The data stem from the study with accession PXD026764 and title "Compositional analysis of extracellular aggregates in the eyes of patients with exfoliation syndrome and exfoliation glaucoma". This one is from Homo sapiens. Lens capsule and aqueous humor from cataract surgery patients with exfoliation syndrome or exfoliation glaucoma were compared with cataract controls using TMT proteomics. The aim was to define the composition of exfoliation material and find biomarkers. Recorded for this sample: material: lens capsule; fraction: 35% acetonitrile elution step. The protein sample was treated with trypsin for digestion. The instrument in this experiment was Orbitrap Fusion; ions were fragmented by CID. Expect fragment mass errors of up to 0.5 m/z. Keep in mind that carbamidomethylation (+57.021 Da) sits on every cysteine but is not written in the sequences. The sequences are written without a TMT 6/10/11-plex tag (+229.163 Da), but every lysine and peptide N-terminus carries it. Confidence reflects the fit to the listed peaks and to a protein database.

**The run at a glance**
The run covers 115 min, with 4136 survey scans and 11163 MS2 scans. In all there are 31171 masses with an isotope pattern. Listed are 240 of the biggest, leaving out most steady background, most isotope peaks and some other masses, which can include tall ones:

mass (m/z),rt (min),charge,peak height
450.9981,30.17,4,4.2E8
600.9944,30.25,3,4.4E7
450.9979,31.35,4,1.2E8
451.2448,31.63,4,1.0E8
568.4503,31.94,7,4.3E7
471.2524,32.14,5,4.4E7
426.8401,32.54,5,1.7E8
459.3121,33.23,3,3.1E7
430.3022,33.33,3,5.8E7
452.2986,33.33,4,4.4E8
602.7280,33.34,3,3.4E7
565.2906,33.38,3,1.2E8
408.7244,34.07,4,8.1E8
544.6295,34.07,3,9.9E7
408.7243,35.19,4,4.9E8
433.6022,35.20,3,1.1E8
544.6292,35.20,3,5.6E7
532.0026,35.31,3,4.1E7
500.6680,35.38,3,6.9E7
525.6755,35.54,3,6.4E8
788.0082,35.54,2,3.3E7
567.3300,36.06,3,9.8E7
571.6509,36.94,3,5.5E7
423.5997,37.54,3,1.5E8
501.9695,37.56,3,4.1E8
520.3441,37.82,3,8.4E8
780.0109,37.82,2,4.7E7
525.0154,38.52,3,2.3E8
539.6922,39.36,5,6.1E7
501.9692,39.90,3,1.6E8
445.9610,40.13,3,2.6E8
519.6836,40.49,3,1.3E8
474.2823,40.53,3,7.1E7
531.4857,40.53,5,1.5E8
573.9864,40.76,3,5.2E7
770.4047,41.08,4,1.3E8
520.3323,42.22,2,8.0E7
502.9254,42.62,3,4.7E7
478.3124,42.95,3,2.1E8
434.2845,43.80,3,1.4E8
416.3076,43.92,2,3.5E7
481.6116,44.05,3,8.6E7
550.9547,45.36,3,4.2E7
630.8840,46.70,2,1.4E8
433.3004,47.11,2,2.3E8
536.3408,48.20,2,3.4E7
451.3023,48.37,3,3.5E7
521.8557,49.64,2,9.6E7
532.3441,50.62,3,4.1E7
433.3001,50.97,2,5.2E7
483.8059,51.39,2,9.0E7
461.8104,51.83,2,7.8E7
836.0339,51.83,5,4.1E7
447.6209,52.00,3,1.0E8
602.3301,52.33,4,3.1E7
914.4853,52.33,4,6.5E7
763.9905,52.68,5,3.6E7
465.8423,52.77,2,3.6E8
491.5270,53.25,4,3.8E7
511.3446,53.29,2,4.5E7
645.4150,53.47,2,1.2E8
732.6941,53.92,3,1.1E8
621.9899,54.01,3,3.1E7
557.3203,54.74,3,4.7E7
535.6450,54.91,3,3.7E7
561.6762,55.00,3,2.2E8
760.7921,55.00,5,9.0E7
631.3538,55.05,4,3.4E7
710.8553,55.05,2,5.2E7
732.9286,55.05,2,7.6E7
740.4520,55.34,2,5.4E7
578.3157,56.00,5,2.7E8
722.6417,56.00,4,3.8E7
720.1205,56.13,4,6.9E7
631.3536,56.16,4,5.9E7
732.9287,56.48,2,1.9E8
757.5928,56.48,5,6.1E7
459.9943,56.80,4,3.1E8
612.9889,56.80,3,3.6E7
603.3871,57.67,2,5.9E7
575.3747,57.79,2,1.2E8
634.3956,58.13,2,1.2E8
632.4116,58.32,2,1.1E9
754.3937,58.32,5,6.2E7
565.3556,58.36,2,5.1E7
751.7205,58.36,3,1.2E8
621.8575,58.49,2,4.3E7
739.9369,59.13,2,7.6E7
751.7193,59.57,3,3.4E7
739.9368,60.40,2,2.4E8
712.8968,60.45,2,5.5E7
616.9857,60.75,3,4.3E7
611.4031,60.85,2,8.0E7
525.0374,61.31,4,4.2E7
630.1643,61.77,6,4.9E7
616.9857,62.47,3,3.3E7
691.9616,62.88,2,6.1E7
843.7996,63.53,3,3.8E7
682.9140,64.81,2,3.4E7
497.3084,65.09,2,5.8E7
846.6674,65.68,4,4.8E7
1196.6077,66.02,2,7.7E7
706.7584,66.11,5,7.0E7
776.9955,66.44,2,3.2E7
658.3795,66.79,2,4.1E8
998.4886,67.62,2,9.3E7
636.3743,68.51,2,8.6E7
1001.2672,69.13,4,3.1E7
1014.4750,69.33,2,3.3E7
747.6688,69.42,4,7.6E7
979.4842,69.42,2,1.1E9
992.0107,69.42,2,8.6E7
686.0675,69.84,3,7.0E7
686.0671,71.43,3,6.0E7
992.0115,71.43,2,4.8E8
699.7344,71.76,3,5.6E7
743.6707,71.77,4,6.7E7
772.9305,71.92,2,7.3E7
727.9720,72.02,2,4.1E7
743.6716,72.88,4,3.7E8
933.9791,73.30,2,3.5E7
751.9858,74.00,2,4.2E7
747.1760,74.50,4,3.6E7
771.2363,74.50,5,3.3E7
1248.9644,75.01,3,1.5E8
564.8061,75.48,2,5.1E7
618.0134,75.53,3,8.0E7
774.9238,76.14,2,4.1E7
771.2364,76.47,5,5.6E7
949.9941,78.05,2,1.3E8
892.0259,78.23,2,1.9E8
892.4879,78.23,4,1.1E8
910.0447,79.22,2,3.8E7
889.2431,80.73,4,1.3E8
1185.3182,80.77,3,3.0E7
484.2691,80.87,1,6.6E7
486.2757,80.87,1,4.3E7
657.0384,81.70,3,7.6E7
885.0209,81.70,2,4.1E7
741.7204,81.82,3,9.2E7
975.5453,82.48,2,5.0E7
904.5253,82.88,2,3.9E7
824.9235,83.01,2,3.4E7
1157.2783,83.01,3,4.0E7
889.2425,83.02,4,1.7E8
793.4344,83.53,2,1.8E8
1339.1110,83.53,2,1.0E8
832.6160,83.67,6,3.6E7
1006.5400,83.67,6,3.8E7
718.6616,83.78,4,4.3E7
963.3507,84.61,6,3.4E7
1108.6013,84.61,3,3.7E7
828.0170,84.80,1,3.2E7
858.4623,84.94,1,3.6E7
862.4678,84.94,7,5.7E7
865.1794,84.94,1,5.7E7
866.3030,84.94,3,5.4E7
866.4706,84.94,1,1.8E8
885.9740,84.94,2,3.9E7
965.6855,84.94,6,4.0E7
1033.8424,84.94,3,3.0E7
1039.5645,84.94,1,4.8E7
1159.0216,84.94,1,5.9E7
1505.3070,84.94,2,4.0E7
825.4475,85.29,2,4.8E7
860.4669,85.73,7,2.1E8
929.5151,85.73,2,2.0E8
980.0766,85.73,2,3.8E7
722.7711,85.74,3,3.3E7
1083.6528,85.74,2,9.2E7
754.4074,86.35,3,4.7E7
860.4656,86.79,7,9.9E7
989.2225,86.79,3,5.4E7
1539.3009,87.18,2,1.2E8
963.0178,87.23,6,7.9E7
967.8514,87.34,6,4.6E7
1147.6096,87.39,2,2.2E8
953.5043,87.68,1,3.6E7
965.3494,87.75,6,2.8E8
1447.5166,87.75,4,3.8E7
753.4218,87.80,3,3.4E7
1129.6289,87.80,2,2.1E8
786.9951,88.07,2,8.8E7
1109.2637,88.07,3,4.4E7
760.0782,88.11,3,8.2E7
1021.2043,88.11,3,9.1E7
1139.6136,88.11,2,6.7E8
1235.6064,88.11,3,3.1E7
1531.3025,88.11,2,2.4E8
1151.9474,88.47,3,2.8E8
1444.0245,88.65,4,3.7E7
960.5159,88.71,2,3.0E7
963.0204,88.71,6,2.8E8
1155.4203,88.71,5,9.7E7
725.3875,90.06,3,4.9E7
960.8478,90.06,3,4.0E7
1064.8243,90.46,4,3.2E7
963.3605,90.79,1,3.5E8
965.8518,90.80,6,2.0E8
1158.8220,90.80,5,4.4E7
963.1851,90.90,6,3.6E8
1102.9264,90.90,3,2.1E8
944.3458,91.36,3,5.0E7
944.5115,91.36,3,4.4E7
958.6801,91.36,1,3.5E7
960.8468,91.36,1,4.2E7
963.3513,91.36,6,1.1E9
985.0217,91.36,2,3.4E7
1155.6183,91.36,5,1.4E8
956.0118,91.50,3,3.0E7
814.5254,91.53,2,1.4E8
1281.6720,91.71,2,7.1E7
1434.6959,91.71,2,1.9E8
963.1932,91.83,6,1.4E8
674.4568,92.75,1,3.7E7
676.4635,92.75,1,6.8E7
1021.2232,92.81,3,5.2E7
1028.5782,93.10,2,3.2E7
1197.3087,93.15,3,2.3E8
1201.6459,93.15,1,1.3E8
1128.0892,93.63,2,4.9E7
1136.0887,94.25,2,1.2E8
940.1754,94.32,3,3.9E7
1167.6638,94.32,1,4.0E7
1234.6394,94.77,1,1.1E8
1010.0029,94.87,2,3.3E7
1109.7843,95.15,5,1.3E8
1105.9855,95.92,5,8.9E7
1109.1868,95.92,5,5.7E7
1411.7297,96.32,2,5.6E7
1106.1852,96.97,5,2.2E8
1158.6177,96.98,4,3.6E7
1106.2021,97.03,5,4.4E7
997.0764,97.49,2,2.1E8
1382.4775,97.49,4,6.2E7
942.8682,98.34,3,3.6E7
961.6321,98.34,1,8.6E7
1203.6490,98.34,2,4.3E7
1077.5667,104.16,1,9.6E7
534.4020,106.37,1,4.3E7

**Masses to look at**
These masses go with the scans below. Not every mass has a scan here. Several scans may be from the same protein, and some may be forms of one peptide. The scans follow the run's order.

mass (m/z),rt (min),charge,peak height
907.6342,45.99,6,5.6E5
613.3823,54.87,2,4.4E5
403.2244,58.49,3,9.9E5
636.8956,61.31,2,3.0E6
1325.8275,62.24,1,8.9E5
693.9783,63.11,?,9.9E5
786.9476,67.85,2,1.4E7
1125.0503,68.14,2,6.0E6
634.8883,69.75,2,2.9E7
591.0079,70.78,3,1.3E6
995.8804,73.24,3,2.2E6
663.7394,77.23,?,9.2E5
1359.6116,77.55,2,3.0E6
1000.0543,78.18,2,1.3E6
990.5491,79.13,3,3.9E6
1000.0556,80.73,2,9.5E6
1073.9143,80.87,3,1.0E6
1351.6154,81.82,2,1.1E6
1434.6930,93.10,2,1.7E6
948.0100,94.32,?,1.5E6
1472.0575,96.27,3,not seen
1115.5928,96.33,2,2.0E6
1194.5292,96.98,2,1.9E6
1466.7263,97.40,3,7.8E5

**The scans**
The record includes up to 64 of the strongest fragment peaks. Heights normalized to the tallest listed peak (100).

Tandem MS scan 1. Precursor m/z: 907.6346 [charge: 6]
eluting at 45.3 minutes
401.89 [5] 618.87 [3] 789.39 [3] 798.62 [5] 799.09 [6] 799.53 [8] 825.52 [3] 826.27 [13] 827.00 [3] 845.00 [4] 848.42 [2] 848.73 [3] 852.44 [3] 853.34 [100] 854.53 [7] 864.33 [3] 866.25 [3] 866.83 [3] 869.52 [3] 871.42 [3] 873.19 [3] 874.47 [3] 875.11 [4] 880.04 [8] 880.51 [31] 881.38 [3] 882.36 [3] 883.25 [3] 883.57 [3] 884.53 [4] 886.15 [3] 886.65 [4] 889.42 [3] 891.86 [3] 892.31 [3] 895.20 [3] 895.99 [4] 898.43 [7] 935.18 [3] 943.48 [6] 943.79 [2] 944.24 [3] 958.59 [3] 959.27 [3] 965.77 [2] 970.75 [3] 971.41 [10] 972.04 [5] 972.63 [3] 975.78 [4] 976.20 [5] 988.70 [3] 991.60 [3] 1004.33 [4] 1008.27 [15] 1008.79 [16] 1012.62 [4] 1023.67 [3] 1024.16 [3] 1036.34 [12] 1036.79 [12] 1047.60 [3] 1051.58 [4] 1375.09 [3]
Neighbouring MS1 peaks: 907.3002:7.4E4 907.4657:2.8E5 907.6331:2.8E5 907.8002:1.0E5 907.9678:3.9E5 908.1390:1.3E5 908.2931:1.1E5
Rank 1: no confident match

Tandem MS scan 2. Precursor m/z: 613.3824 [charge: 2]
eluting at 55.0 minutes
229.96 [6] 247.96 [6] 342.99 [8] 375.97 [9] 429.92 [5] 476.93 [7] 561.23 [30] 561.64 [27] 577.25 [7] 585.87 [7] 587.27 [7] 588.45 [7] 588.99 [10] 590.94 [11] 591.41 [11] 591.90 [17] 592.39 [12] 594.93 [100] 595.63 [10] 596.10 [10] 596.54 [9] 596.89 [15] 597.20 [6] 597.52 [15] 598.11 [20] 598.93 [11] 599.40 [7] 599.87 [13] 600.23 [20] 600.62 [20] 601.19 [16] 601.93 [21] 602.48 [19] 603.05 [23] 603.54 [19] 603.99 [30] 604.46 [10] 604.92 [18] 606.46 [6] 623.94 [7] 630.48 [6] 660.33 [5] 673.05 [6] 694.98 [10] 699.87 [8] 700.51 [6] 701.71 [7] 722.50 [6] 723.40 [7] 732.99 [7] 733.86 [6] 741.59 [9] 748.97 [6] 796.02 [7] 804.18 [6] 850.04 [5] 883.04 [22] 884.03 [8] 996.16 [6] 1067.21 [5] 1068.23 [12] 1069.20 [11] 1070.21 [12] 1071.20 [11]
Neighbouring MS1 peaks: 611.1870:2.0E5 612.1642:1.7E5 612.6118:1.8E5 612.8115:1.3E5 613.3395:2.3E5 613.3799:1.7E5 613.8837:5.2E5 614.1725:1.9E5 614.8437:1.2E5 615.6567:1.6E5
Rank 1: LSTAFTK, probability 90%
Marked peaks:
mz,ion
342.99,b1
375.97,y1
429.92,b2
476.93,y2
601.93,b4
603.99,p-18^2
623.94,y3
694.98,y4
748.97,b5
796.02,y5
850.04,b6
883.04,y6
884.03,y6+i

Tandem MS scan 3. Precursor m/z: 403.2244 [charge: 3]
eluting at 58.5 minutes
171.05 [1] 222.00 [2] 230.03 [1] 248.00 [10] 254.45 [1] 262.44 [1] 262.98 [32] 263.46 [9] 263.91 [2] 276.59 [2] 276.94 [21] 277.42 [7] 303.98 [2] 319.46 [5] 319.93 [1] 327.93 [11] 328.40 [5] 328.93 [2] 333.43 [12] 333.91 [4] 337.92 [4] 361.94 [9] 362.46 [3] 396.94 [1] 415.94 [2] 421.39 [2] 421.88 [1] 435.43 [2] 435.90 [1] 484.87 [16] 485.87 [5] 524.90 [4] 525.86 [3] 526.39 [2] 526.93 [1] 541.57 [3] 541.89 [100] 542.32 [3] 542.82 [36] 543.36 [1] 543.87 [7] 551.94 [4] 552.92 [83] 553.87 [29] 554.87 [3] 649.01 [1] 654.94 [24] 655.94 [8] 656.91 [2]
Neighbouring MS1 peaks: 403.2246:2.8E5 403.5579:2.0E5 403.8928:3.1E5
Rank 1: WHLGFYR, probability 85%; else another sequence or form, probability 15%
Marked peaks:
mz,ion
276.94,b2^2
327.93,y5^2
333.43,b3^2
337.92,y2
361.94,b4^2
415.94,b1
484.87,y3
485.87,y3+i
541.89,y4
552.92,b2
553.87,b2+i
654.94,y5
655.94,y5+i

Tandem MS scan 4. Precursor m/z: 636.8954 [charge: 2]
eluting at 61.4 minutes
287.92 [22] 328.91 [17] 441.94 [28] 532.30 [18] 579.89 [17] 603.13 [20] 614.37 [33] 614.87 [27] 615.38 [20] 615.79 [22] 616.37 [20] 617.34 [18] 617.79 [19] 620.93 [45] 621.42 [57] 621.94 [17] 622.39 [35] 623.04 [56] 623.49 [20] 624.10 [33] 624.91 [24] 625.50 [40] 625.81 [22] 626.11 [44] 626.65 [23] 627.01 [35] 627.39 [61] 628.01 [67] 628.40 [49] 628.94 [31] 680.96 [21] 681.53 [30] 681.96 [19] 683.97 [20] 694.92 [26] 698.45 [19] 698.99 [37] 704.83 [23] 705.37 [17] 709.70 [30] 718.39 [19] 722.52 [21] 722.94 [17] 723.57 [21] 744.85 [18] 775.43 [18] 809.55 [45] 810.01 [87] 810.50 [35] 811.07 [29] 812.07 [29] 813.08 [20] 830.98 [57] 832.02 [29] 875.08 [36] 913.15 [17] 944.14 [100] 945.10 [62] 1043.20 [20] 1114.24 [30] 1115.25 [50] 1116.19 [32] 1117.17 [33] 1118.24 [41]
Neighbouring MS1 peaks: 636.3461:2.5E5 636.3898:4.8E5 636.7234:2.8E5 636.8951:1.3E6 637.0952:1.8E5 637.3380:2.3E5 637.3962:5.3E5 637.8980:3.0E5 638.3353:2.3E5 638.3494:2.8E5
Rank 1: VISGILTQGR, probability 90%
Marked peaks:
mz,ion
328.91,b1
441.94,b2
627.39,p-18^2
680.96,b5-18
698.99,b5
812.07,b6
830.98,y8
832.02,y8+i
913.15,b7
944.14,y9
945.10,y9+i

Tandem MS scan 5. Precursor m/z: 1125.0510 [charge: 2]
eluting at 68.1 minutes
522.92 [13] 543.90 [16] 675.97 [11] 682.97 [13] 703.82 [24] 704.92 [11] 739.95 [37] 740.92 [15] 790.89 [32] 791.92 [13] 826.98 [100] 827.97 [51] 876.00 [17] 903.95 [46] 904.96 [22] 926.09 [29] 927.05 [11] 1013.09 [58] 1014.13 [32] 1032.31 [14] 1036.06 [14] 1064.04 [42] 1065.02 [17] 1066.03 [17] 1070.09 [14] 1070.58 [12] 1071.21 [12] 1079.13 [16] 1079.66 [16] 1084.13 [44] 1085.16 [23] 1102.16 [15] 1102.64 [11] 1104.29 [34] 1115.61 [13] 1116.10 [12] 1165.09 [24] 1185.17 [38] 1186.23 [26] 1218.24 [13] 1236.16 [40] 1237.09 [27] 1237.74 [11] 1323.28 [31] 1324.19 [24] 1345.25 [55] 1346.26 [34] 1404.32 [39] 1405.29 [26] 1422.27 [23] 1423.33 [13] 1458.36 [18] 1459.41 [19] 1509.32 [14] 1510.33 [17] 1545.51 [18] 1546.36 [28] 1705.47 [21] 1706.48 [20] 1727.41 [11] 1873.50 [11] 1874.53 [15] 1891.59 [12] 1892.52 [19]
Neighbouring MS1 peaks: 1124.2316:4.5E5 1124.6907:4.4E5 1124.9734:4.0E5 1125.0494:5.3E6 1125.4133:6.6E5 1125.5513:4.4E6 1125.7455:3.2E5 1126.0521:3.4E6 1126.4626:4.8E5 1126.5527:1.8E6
Rank 1: GAWCSLCTASVSGCFK, probability 99%
Marked peaks:
mz,ion
522.92,y2
543.90,b3
675.97,a4
682.97,y3
739.95,y4
740.92,y4+i
790.89,b5
791.92,b5+i
826.98,y5
827.97,y5+i
876.00,a6
926.09,y6
927.05,y6+i
1013.09,y7
1014.13,y7+i
1036.06,a7
1064.04,b7
1065.02,b7+i
1084.13,y8
1085.16,y8+i
1115.61,p-18^2
1165.09,b8
1185.17,y9
1186.23,y9+i
1218.24,b9-18
1236.16,b9
1237.09,b9+i
1323.28,b10
1324.19,b10+i
1345.25,y10
1346.26,y10+i
1404.32,b11-18
1405.29,b11-18+i
1422.27,b11
1423.33,b11+i
1458.36,y11
1459.41,y11+i
1509.32,b12
1705.47,y13
1706.48,y13+i
1873.50,b15 or y14-18
1891.59,y14

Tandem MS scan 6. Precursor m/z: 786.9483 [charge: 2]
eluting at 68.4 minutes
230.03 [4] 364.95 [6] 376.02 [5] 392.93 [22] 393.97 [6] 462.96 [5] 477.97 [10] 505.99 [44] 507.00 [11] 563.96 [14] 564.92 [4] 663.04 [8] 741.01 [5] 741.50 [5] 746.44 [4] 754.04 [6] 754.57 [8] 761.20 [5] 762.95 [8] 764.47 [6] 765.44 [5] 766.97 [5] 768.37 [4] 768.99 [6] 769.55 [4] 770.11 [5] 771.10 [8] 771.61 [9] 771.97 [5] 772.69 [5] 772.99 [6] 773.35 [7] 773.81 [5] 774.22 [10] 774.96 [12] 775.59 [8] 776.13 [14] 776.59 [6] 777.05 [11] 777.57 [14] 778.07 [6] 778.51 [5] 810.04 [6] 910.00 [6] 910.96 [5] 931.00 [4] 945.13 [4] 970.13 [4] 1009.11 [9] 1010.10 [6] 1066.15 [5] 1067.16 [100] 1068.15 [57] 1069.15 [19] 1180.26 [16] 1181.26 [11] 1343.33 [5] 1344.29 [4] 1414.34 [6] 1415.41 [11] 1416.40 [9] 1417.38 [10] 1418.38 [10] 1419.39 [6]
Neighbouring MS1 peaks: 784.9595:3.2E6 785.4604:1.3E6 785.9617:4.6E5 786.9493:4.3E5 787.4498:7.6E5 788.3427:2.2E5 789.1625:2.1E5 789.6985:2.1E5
Rank 1: YLPCFVTSK, probability 99%
Marked peaks:
mz,ion
364.95,a1
376.02,y1
392.93,b1
393.97,b1+i
462.96,y2
477.97,a2
505.99,b2
507.00,b2+i
563.96,y3
564.92,y3+i
663.04,y4
762.95,b4
777.57,p-18^2
810.04,y5
910.00,b5
970.13,y6
1009.11,b6
1010.10,b6+i
1067.16,y7
1068.15,y7+i
1180.26,y8
1181.26,y8+i

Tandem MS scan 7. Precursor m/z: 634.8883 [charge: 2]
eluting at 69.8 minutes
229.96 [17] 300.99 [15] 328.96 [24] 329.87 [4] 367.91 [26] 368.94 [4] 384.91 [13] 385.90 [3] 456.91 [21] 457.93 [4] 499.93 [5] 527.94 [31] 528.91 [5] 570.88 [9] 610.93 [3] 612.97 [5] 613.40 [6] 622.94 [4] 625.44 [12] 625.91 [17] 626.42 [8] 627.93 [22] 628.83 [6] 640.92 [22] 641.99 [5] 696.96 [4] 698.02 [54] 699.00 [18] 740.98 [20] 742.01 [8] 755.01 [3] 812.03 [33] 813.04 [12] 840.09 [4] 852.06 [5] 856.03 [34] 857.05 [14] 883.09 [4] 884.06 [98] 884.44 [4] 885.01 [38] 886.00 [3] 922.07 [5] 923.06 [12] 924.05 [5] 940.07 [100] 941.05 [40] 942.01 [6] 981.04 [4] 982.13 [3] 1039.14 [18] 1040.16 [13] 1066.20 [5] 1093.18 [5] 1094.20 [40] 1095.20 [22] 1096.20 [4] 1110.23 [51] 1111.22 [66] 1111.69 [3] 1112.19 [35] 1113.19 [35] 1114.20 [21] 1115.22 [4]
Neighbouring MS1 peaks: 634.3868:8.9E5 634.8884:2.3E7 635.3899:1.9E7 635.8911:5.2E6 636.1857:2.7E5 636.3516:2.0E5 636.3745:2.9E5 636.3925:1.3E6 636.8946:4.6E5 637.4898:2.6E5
Rank 1: VQALGWPLR, probability 98%
Marked peaks:
mz,ion
300.99,a1
328.96,b1
367.91,y3-17
368.94,y3-17+i
384.91,y3
385.90,y3+i
456.91,b2
457.93,b2+i
499.93,a3
527.94,b3
528.91,b3+i
570.88,y4
610.93,y5-17
612.97,a4
622.94,b4-18
625.44,p-18^2
627.93,y5
628.83,y5+i
640.92,b4
641.99,b4+i
698.02,b5
699.00,b5+i
740.98,y6
742.01,y6+i
812.03,y7
813.04,y7+i
884.06,b6
923.06,y8-17
924.05,y8-17+i
940.07,y8
941.05,y8+i
1066.20,a8
1094.20,b8
1095.20,b8+i

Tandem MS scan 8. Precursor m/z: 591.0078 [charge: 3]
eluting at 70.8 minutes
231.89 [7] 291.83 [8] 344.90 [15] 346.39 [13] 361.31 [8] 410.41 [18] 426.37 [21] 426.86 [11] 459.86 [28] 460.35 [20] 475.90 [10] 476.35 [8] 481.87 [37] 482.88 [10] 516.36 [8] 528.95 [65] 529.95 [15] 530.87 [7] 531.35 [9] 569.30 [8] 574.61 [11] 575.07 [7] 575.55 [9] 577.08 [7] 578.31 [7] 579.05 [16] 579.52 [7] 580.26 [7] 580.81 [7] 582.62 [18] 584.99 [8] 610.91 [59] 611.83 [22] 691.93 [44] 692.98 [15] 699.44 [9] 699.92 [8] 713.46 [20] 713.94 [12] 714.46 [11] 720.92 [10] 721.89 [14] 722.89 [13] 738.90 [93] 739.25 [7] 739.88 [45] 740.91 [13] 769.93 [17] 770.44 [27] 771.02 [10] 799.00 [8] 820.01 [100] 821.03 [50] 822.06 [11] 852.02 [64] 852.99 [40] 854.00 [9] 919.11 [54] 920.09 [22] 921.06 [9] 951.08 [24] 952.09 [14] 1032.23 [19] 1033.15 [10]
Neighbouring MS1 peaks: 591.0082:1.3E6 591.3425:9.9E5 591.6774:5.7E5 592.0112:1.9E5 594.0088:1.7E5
Rank 1: ISVYQVLQEHLGR, probability 99%
Marked peaks:
mz,ion
231.89,y2
344.90,y3
426.37,y7^2
459.86,b6^2
475.90,y8^2
481.87,y4
482.88,y4+i
516.36,b7^2
528.95,b3
529.95,b3+i
610.91,y5
611.83,y5+i
691.93,b4
692.98,b4+i
713.46,b10^2
738.90,y6
820.01,b5
821.03,b5+i
852.02,y7
852.99,y7+i
919.11,b6
920.09,b6+i
951.08,y8
952.09,y8+i
1032.23,b7
1033.15,b7+i

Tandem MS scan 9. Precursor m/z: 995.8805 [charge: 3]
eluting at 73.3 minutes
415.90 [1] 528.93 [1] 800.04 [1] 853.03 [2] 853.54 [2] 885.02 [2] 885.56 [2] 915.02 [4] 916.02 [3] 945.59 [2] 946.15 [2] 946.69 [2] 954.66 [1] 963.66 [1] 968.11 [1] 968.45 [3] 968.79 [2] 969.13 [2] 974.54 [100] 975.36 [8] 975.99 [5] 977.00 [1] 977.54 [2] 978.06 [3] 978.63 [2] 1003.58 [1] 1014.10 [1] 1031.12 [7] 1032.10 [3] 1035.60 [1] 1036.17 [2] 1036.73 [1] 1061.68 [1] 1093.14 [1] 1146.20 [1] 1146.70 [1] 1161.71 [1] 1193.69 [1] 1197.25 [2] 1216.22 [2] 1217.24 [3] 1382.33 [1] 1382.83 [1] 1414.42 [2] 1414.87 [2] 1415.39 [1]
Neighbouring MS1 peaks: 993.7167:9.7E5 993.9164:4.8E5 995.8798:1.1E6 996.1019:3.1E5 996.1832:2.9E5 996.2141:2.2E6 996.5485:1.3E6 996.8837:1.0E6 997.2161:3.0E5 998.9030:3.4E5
Rank 1: WLATVDVSDM(ox)FSKPQSETLK, probability 70%; else another sequence or form, probability 30%
Marked peaks:
mz,ion
885.02,y11^2
915.02,b6
916.02,b6+i
968.79,b13-18^2
1031.12,y7
1032.10,y7+i
1216.22,b9

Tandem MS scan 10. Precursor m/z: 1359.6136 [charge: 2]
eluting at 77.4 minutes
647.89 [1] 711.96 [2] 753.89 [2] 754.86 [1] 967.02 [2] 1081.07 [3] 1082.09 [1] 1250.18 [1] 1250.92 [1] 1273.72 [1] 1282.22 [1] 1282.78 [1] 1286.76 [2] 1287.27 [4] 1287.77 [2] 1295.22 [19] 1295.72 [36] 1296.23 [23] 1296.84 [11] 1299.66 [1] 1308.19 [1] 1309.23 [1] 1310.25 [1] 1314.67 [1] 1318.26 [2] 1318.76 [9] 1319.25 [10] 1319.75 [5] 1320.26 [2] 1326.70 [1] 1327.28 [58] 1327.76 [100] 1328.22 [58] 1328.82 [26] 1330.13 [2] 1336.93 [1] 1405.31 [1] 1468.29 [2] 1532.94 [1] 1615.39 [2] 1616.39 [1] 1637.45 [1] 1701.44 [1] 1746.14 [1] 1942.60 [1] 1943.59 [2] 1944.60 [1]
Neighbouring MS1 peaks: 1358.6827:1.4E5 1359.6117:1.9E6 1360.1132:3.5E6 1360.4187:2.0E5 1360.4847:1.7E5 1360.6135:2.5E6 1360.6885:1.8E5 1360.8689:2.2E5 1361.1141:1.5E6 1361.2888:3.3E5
Rank 1: FSTM(ox)PFM(ox)FCNINNVCNFASR, probability 90%
Marked peaks:
mz,ion
711.96,b4
753.89,y6
754.86,y6+i
1081.07,y9
1082.09,y9+i

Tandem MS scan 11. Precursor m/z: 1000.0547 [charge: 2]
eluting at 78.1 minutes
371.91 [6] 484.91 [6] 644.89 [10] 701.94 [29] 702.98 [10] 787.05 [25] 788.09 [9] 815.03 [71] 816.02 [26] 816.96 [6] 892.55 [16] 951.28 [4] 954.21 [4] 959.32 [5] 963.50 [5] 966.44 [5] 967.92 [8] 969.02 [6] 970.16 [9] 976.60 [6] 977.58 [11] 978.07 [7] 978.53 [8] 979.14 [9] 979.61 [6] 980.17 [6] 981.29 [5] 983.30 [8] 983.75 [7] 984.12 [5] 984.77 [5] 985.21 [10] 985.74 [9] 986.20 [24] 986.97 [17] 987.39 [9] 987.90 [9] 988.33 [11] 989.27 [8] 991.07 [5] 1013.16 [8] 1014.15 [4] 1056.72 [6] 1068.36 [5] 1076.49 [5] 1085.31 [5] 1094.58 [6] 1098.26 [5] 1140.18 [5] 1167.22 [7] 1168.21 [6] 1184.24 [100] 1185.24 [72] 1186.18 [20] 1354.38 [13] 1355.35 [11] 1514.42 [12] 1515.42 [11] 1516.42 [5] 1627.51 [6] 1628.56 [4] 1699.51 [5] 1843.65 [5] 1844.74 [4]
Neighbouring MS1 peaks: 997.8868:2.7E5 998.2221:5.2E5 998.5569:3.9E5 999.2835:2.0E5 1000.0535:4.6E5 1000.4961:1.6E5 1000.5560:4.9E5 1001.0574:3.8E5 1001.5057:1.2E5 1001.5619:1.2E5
Rank 1: AALCGIPTPSLASGLWR, probability 90%
Marked peaks:
mz,ion
371.91,b2
484.91,b3
644.89,b4
701.94,b5
702.98,b5+i
787.05,a6
815.03,b6
816.02,b6+i
985.21,a8
986.20,y9
1013.16,b8
1014.15,b8+i
1167.22,y11-17
1168.21,y11-17+i
1184.24,y11
1185.24,y11+i
1354.38,y13
1355.35,y13+i
1514.42,y14
1515.42,y14+i
1627.51,y15
1628.56,y15+i

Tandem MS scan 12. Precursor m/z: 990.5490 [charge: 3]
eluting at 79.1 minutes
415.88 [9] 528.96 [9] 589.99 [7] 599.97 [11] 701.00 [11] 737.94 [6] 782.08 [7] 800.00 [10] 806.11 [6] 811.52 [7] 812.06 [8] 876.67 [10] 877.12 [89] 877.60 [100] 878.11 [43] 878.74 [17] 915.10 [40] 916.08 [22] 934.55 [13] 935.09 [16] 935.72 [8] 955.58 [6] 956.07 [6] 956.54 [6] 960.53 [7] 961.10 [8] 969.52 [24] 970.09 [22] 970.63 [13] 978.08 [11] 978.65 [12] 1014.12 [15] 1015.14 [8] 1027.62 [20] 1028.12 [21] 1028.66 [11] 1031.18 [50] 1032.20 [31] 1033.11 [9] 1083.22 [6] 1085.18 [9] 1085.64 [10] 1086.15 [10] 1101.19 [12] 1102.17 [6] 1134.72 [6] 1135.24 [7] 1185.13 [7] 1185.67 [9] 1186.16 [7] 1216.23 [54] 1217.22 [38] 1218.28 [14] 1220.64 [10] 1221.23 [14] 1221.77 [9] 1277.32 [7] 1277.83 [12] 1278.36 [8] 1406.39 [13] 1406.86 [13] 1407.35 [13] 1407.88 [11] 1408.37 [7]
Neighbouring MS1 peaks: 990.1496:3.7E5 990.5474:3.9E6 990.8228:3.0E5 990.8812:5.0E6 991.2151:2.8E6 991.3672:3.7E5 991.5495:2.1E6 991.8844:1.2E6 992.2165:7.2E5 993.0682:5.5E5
Rank 1: WLATVDVSDMFSKPQSETLK, probability 99%
Marked peaks:
mz,ion
415.88,b1
528.96,b2
589.99,y3
599.97,b3
701.00,b4
800.00,b5
806.11,y5
811.52,y10^2
877.60,y11^2
915.10,b6
916.08,b6+i
935.09,y12^2
978.65,y13^2
1014.12,b7 or y7-17
1028.12,y14^2
1031.18,y7
1032.20,y7+i
1083.22,b8-18
1085.64,y15^2
1101.19,b8
1102.17,b8+i
1135.24,y16^2
1185.67,y17^2
1216.23,b9
1217.22,b9+i
1221.23,y18^2
1277.83,y19^2

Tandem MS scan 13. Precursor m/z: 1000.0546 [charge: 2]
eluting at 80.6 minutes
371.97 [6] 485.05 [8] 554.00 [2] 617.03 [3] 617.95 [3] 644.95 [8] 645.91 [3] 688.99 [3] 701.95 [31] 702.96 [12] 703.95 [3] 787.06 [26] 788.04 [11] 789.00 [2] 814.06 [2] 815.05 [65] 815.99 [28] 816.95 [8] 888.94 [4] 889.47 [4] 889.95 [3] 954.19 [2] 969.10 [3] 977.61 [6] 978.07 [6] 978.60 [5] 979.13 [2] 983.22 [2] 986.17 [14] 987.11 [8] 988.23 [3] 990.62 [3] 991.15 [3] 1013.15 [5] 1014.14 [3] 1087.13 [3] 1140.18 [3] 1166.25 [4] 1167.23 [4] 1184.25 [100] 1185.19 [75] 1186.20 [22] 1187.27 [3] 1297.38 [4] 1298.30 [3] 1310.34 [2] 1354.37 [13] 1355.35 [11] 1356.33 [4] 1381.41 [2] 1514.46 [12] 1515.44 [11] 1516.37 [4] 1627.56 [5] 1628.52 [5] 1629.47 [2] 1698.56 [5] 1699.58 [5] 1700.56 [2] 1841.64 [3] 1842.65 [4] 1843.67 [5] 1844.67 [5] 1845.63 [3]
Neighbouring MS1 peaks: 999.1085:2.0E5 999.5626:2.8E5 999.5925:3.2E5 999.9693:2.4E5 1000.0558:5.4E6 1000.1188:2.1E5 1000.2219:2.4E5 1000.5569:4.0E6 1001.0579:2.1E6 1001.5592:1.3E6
Same precursor as scan 11, but 3 min later. The peaks in common include that scan's b5, b6, b8, y9, y11, y13, y14 and y15.
Rank 1: AALCGIPTPSLASGLWR, probability 99%
Marked peaks:
mz,ion
371.97,b2
485.05,b3
617.03,a4
644.95,b4
645.91,b4+i
688.99,y6
701.95,b5
702.96,b5+i
787.06,a6
814.06,y15^2
815.05,b6
815.99,b6+i
969.10,y9-17
986.17,y9
987.11,y9+i
1013.15,b8
1014.14,b8+i
1087.13,y10
1166.25,y11-18
1167.23,y11-17
1184.25,y11
1185.19,y11+i
1297.38,y12
1298.30,y12+i
1310.34,b11
1354.37,y13
1355.35,y13+i
1381.41,b12
1514.46,y14
1515.44,y14+i
1627.56,y15
1628.52,y15+i
1698.56,y16
1699.58,y16+i

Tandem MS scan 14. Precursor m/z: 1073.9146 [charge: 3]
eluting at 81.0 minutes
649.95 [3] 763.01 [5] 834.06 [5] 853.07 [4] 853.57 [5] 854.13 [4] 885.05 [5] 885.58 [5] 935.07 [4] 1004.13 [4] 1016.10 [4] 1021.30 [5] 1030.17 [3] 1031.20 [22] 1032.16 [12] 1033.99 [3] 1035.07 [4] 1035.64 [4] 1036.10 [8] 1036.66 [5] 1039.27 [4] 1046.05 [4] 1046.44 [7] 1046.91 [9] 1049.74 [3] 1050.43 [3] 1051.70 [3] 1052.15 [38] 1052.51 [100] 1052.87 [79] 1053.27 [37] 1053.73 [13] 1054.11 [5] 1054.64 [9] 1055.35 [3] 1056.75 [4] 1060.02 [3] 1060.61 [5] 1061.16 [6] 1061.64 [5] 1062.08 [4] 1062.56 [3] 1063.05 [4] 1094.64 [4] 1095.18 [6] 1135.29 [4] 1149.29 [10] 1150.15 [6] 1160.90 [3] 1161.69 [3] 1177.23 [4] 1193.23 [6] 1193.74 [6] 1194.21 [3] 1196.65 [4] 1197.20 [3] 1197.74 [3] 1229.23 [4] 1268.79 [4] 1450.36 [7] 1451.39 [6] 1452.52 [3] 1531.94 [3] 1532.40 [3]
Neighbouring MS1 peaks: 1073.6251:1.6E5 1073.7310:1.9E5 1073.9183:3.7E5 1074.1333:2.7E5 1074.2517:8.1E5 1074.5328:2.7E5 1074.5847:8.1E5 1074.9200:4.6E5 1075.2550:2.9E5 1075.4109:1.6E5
Rank 1: SFWLATVDVSDM(ox)FSKPQSETLK, probability 45%; else another sequence or form, probability 55%
Marked peaks:
mz,ion
649.95,b3
763.01,b4
834.06,b5
935.07,b6
1031.20,y7
1032.16,y7+i
1149.29,b8
1150.15,b8+i
1450.36,b11
1451.39,b11+i

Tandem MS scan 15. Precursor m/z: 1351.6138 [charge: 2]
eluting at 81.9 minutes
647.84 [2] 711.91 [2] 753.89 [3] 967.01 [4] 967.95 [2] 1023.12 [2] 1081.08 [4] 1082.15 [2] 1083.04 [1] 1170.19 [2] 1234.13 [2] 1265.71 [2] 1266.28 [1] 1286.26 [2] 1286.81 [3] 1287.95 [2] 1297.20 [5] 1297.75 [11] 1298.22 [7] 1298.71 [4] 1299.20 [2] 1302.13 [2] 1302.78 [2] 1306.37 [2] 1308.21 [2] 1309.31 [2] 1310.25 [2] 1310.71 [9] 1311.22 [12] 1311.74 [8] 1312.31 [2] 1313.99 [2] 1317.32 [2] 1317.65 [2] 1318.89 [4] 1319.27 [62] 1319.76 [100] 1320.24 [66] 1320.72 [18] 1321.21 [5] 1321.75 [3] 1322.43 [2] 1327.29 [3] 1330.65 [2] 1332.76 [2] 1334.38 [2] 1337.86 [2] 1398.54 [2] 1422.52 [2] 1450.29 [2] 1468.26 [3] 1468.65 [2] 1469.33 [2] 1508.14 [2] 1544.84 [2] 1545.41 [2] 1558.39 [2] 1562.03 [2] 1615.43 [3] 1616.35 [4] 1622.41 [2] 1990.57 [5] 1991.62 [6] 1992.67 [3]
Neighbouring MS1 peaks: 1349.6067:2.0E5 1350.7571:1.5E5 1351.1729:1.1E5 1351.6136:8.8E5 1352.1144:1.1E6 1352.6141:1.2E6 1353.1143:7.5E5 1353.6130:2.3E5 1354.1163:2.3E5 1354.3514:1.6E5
Compared with scan 10, the neutral mass is about 16.00 Da lighter. Recurring here: scan 10's b4, y6 and y9.
Rank 1: FSTM(ox)PFMFCNINNVCNFASR, probability 80%; else FSTMPFM(ox)FCNINNVCNFASR, probability 10%
The site of the modification is ambiguous.
Marked peaks for the leading candidate:
mz,ion
711.91,b4
753.89,y6
967.01,y8
967.95,y8+i
1081.08,y9
1082.15,y9+i
1468.26,y12
1615.43,y13
1616.35,y13+i
1990.57,y16
1991.62,y16+i

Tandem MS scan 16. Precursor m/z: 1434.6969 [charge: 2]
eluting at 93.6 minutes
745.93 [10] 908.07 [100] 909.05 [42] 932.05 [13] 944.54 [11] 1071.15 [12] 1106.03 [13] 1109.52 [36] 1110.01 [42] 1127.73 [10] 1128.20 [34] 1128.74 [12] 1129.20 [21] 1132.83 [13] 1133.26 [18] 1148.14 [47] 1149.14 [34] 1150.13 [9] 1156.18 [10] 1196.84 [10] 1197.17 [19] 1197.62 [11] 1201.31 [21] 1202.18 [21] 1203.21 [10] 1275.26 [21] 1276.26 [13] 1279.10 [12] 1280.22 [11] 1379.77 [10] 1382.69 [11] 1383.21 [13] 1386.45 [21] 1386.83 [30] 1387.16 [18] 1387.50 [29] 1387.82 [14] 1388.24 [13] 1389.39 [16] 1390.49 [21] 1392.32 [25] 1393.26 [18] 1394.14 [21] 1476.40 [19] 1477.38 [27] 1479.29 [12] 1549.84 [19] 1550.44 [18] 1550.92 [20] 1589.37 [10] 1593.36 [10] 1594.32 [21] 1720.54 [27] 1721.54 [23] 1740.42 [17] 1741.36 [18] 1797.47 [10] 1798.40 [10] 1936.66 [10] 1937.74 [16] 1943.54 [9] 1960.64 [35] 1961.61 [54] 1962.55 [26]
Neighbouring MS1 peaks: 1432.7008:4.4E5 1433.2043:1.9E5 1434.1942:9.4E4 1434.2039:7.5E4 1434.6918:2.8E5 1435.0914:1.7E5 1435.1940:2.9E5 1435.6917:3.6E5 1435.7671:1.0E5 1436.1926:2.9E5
Rank 1: NECLWTDMLSNFGYPGYQSK, probability 99%
Marked peaks:
mz,ion
745.93,b4
908.07,y6
909.05,y6+i
932.05,b5
1071.15,y7
1128.20,y8
1148.14,b7
1149.14,b7+i
1275.26,y9
1276.26,y9+i
1279.10,b8
1280.22,b8+i
1389.39,y10
1392.32,b9
1393.26,b9+i
1476.40,y11
1479.29,b10
1589.37,y12
1593.36,b11
1720.54,y13
1721.54,y13+i
1740.42,b12
1741.36,b12+i
1797.47,b13
1798.40,b13+i
1936.66,y15
1943.54,b14-17
1960.64,b14

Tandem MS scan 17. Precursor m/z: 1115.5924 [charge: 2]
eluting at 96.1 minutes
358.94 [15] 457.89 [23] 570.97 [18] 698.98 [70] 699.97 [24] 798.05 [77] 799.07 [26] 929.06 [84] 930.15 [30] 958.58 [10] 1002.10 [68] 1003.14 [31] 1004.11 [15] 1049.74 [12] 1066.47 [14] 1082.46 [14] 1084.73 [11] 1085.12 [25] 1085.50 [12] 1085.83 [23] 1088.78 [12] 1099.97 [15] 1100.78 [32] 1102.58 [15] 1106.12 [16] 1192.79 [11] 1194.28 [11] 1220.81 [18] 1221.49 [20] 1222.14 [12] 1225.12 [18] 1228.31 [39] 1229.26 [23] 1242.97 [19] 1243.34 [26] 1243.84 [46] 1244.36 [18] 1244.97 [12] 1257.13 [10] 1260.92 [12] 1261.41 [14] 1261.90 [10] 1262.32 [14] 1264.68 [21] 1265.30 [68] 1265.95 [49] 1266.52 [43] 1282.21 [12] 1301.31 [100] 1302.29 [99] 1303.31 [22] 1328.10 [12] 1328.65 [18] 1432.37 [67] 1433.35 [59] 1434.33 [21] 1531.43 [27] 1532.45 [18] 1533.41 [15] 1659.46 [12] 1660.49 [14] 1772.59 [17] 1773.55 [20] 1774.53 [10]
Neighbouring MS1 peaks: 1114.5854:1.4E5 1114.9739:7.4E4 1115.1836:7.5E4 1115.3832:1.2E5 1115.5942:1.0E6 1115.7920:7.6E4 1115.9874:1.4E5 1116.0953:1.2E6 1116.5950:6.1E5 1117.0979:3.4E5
Rank 1: EVLQVMPSDSFFFSIVR, probability 90%
Marked peaks:
mz,ion
358.94,b1
457.89,b2
570.97,b3
698.98,b4
699.97,b4+i
798.05,b5
799.07,b5+i
929.06,b6
930.15,b6+i
1002.10,y8
1003.14,y8+i
1106.12,p-18^2
1228.31,b9
1229.26,b9+i
1301.31,y11
1302.29,y11+i
1432.37,y12
1433.35,y12+i
1531.43,y13
1532.45,y13+i
1659.46,y14
1660.49,y14+i
1772.59,y15
1773.55,y15+i

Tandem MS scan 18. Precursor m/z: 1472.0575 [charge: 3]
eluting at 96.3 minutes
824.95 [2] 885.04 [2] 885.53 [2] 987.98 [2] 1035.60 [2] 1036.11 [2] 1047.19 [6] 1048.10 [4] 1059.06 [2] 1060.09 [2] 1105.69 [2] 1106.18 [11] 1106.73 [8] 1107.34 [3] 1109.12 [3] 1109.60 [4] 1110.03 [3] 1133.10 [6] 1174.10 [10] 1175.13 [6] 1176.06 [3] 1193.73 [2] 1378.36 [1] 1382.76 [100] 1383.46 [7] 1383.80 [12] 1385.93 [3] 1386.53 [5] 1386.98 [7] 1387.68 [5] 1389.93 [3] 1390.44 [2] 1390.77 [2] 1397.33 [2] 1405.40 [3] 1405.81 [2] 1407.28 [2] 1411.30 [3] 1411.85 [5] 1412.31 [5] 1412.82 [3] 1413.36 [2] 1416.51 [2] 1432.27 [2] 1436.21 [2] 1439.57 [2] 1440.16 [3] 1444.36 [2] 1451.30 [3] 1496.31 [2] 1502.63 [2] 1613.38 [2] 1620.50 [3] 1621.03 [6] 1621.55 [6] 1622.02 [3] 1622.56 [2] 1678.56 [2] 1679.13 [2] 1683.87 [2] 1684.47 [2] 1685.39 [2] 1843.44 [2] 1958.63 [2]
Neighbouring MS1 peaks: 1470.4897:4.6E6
Rank 1: GTCNYYAN(deam)SYSFWLATVDVSDMFSKP(ox)QSETLK, probability 45%; else GTCNYYAN(deam)SYSFWLATVDVSDM(ox)FSKPQSETLK, probability 20%; else another sequence or form, probability 35%
The site of the modification is ambiguous.
Marked peaks for the leading candidate:
mz,ion
885.53,y11^2
1036.11,y14^2
1106.18,b17-18^2
1684.47,b25^2

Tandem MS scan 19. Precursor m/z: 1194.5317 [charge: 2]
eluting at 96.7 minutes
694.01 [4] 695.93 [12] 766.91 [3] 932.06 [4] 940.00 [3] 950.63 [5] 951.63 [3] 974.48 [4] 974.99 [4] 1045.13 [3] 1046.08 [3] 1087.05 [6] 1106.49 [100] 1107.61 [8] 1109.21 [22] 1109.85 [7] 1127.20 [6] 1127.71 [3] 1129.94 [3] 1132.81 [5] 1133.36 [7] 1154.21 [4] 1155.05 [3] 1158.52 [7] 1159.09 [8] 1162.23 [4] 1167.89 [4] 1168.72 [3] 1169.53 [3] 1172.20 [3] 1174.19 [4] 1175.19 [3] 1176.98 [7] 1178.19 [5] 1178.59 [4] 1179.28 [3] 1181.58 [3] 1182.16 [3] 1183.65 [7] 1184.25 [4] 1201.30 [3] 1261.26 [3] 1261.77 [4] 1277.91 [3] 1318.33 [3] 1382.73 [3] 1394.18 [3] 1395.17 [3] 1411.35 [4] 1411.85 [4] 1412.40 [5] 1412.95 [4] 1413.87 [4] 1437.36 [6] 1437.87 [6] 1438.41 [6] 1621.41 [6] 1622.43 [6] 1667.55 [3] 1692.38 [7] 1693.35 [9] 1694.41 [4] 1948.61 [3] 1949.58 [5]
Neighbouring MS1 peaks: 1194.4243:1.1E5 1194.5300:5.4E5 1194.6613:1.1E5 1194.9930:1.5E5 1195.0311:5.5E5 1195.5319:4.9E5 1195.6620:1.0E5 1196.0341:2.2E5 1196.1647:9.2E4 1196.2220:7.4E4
Rank 1: FSTMPFM(ox)FCNINNVCNF, probability 40%; else FSTMP(ox)FMFCNINNVCNF, probability 5%; else another sequence or form, probability 55%
The site of the modification is ambiguous.
Marked peaks for the leading candidate:
mz,ion
695.93,b4
766.91,y6
1154.21,y9
1155.05,y9+i
1394.18,b9
1395.17,b9+i
1621.41,b11
1622.43,b11+i
1692.38,y13
1948.61,b14
1949.58,b14+i

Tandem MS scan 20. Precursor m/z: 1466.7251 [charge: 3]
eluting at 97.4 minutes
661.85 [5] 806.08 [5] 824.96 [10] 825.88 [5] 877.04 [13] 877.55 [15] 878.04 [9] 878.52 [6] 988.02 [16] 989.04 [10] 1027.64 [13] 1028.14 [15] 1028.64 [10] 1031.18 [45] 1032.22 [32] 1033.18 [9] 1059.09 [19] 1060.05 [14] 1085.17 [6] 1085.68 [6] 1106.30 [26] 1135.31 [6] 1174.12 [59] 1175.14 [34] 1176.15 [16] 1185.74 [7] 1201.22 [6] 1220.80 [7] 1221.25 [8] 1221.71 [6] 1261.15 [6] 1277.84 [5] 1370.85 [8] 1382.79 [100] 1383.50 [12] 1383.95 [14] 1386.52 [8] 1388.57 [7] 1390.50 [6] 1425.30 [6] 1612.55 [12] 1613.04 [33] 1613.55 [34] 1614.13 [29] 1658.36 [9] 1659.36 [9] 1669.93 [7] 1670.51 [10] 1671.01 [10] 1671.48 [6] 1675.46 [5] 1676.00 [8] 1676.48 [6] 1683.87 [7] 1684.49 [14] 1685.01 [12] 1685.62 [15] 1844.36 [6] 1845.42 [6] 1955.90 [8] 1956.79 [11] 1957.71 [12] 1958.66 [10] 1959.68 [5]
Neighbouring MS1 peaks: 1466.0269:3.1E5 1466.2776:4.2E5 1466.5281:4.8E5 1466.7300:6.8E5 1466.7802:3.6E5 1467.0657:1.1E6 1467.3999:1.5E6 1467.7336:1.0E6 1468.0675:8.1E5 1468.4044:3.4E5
Compared with scan 12, this peptide measures about 1428.53 Da heavier. The peaks in common include scan 12's y5, y7, y11^2, y14^2, y15^2, y16^2 and y18^2. Shifted by that mass: that scan's b1 to 1844.36 (b13 here).
Rank 1: GTCNYYAN(deam)SYSFWLATVDVSDMFSKPQSETLK, probability 70%; else GTCN(deam)YYANSYSFWLATVDVSDMFSKPQSETLK, probability 20%
The site of the modification is ambiguous.
Marked peaks for the leading candidate:
mz,ion
661.85,b4
806.08,y5
824.96,b5
825.88,b5+i
877.55,y11^2
988.02,b6
989.04,b6+i
1028.14,y14^2
1031.18,y7
1032.22,y7+i
1059.09,b7
1060.05,b7+i
1085.17,y15^2
1135.31,y16^2
1174.12,b8
1175.14,b8+i
1220.80,y18^2
1261.15,b9
1370.85,y20^2
1388.57,y8
1613.04,y24^2
1658.36,b12
1659.36,b12+i
1670.51,y25^2
1684.49,b25^2
1844.36,b13
1845.42,b13+i
1955.90,y13
1956.79,y13+i

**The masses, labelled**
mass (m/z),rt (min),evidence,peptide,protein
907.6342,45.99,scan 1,not assigned,-
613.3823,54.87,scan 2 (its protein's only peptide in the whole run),LSTAFTK,PAMR1 (rests on one peptide)
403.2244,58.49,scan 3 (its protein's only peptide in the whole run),WHLGFYR,ARSI (or a close relative) (rests on one peptide)
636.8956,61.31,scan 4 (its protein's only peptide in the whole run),VISGILTQGR,RS1 (rests on one peptide)
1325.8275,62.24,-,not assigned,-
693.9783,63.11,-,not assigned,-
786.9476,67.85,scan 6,YLPCFVTSK,TIMP3
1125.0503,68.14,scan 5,GAWCSLCTASVSGCFK,CLEC18B (or a close relative)
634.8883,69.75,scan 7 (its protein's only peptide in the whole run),VQALGWPLR,ADAMTSL5 (rests on one peptide)
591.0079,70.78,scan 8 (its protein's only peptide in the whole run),ISVYQVLQEHLGR,BMP7 (rests on one peptide)
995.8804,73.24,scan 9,WLATVDVSDM(ox)FSKPQSETLK (uncertain),"COL4A5, if the peptide is right"
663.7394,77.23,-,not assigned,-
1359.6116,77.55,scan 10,FSTM(ox)PFM(ox)FCNINNVCNFASR,COL4A5
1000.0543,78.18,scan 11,AALCGIPTPSLASGLWR,CLEC18B (or a close relative)
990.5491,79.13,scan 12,WLATVDVSDMFSKPQSETLK,COL4A5
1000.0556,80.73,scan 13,AALCGIPTPSLASGLWR,CLEC18B (or a close relative)
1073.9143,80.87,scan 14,SFWLATVDVSDM(ox)FSKPQSETLK (only a guess),"COL4A5, if the peptide is right"
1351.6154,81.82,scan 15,FSTM(ox)PFMFCNINNVCNFASR (site uncertain),COL4A5
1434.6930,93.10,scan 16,NECLWTDMLSNFGYPGYQSK,TIMP3
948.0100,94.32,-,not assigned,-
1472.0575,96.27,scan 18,GTCNYYAN(deam)SYSFWLATVDVSDMFSKP(ox)QSETLK (only a guess),"COL4A5, if the peptide is right"
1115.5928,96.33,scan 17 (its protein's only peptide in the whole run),EVLQVMPSDSFFFSIVR,GAL3ST4 (rests on one peptide)
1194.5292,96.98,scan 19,FSTMPFM(ox)FCNINNVCNF (only a guess),"COL4A5, if the peptide is right"
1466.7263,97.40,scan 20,GTCNYYAN(deam)SYSFWLATVDVSDMFSKPQSETLK (site uncertain),COL4A5

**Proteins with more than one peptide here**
- Scans 5, 11 and 13: 2 peptides of C-type lectin domain family 18 member B (CLEC18B, Q6UXF7). These scans cover residues 86-102 and 201-216 of its 455 residues. Each could also come from a close relative.
- Scans 6 and 16: 2 peptides of Metalloproteinase inhibitor 3 (TIMP3, P35625). These scans cover residues 152-180 of its 211 residues.
- Scans 10, 12, 15 and 20: 3 peptides of Collagen alpha-5(IV) chain (COL4A5, P29400). These scans cover residues 1513-1532 and 1636-1667 of its 1685 residues. Scans 9, 14, 18 and 19 may belong here too.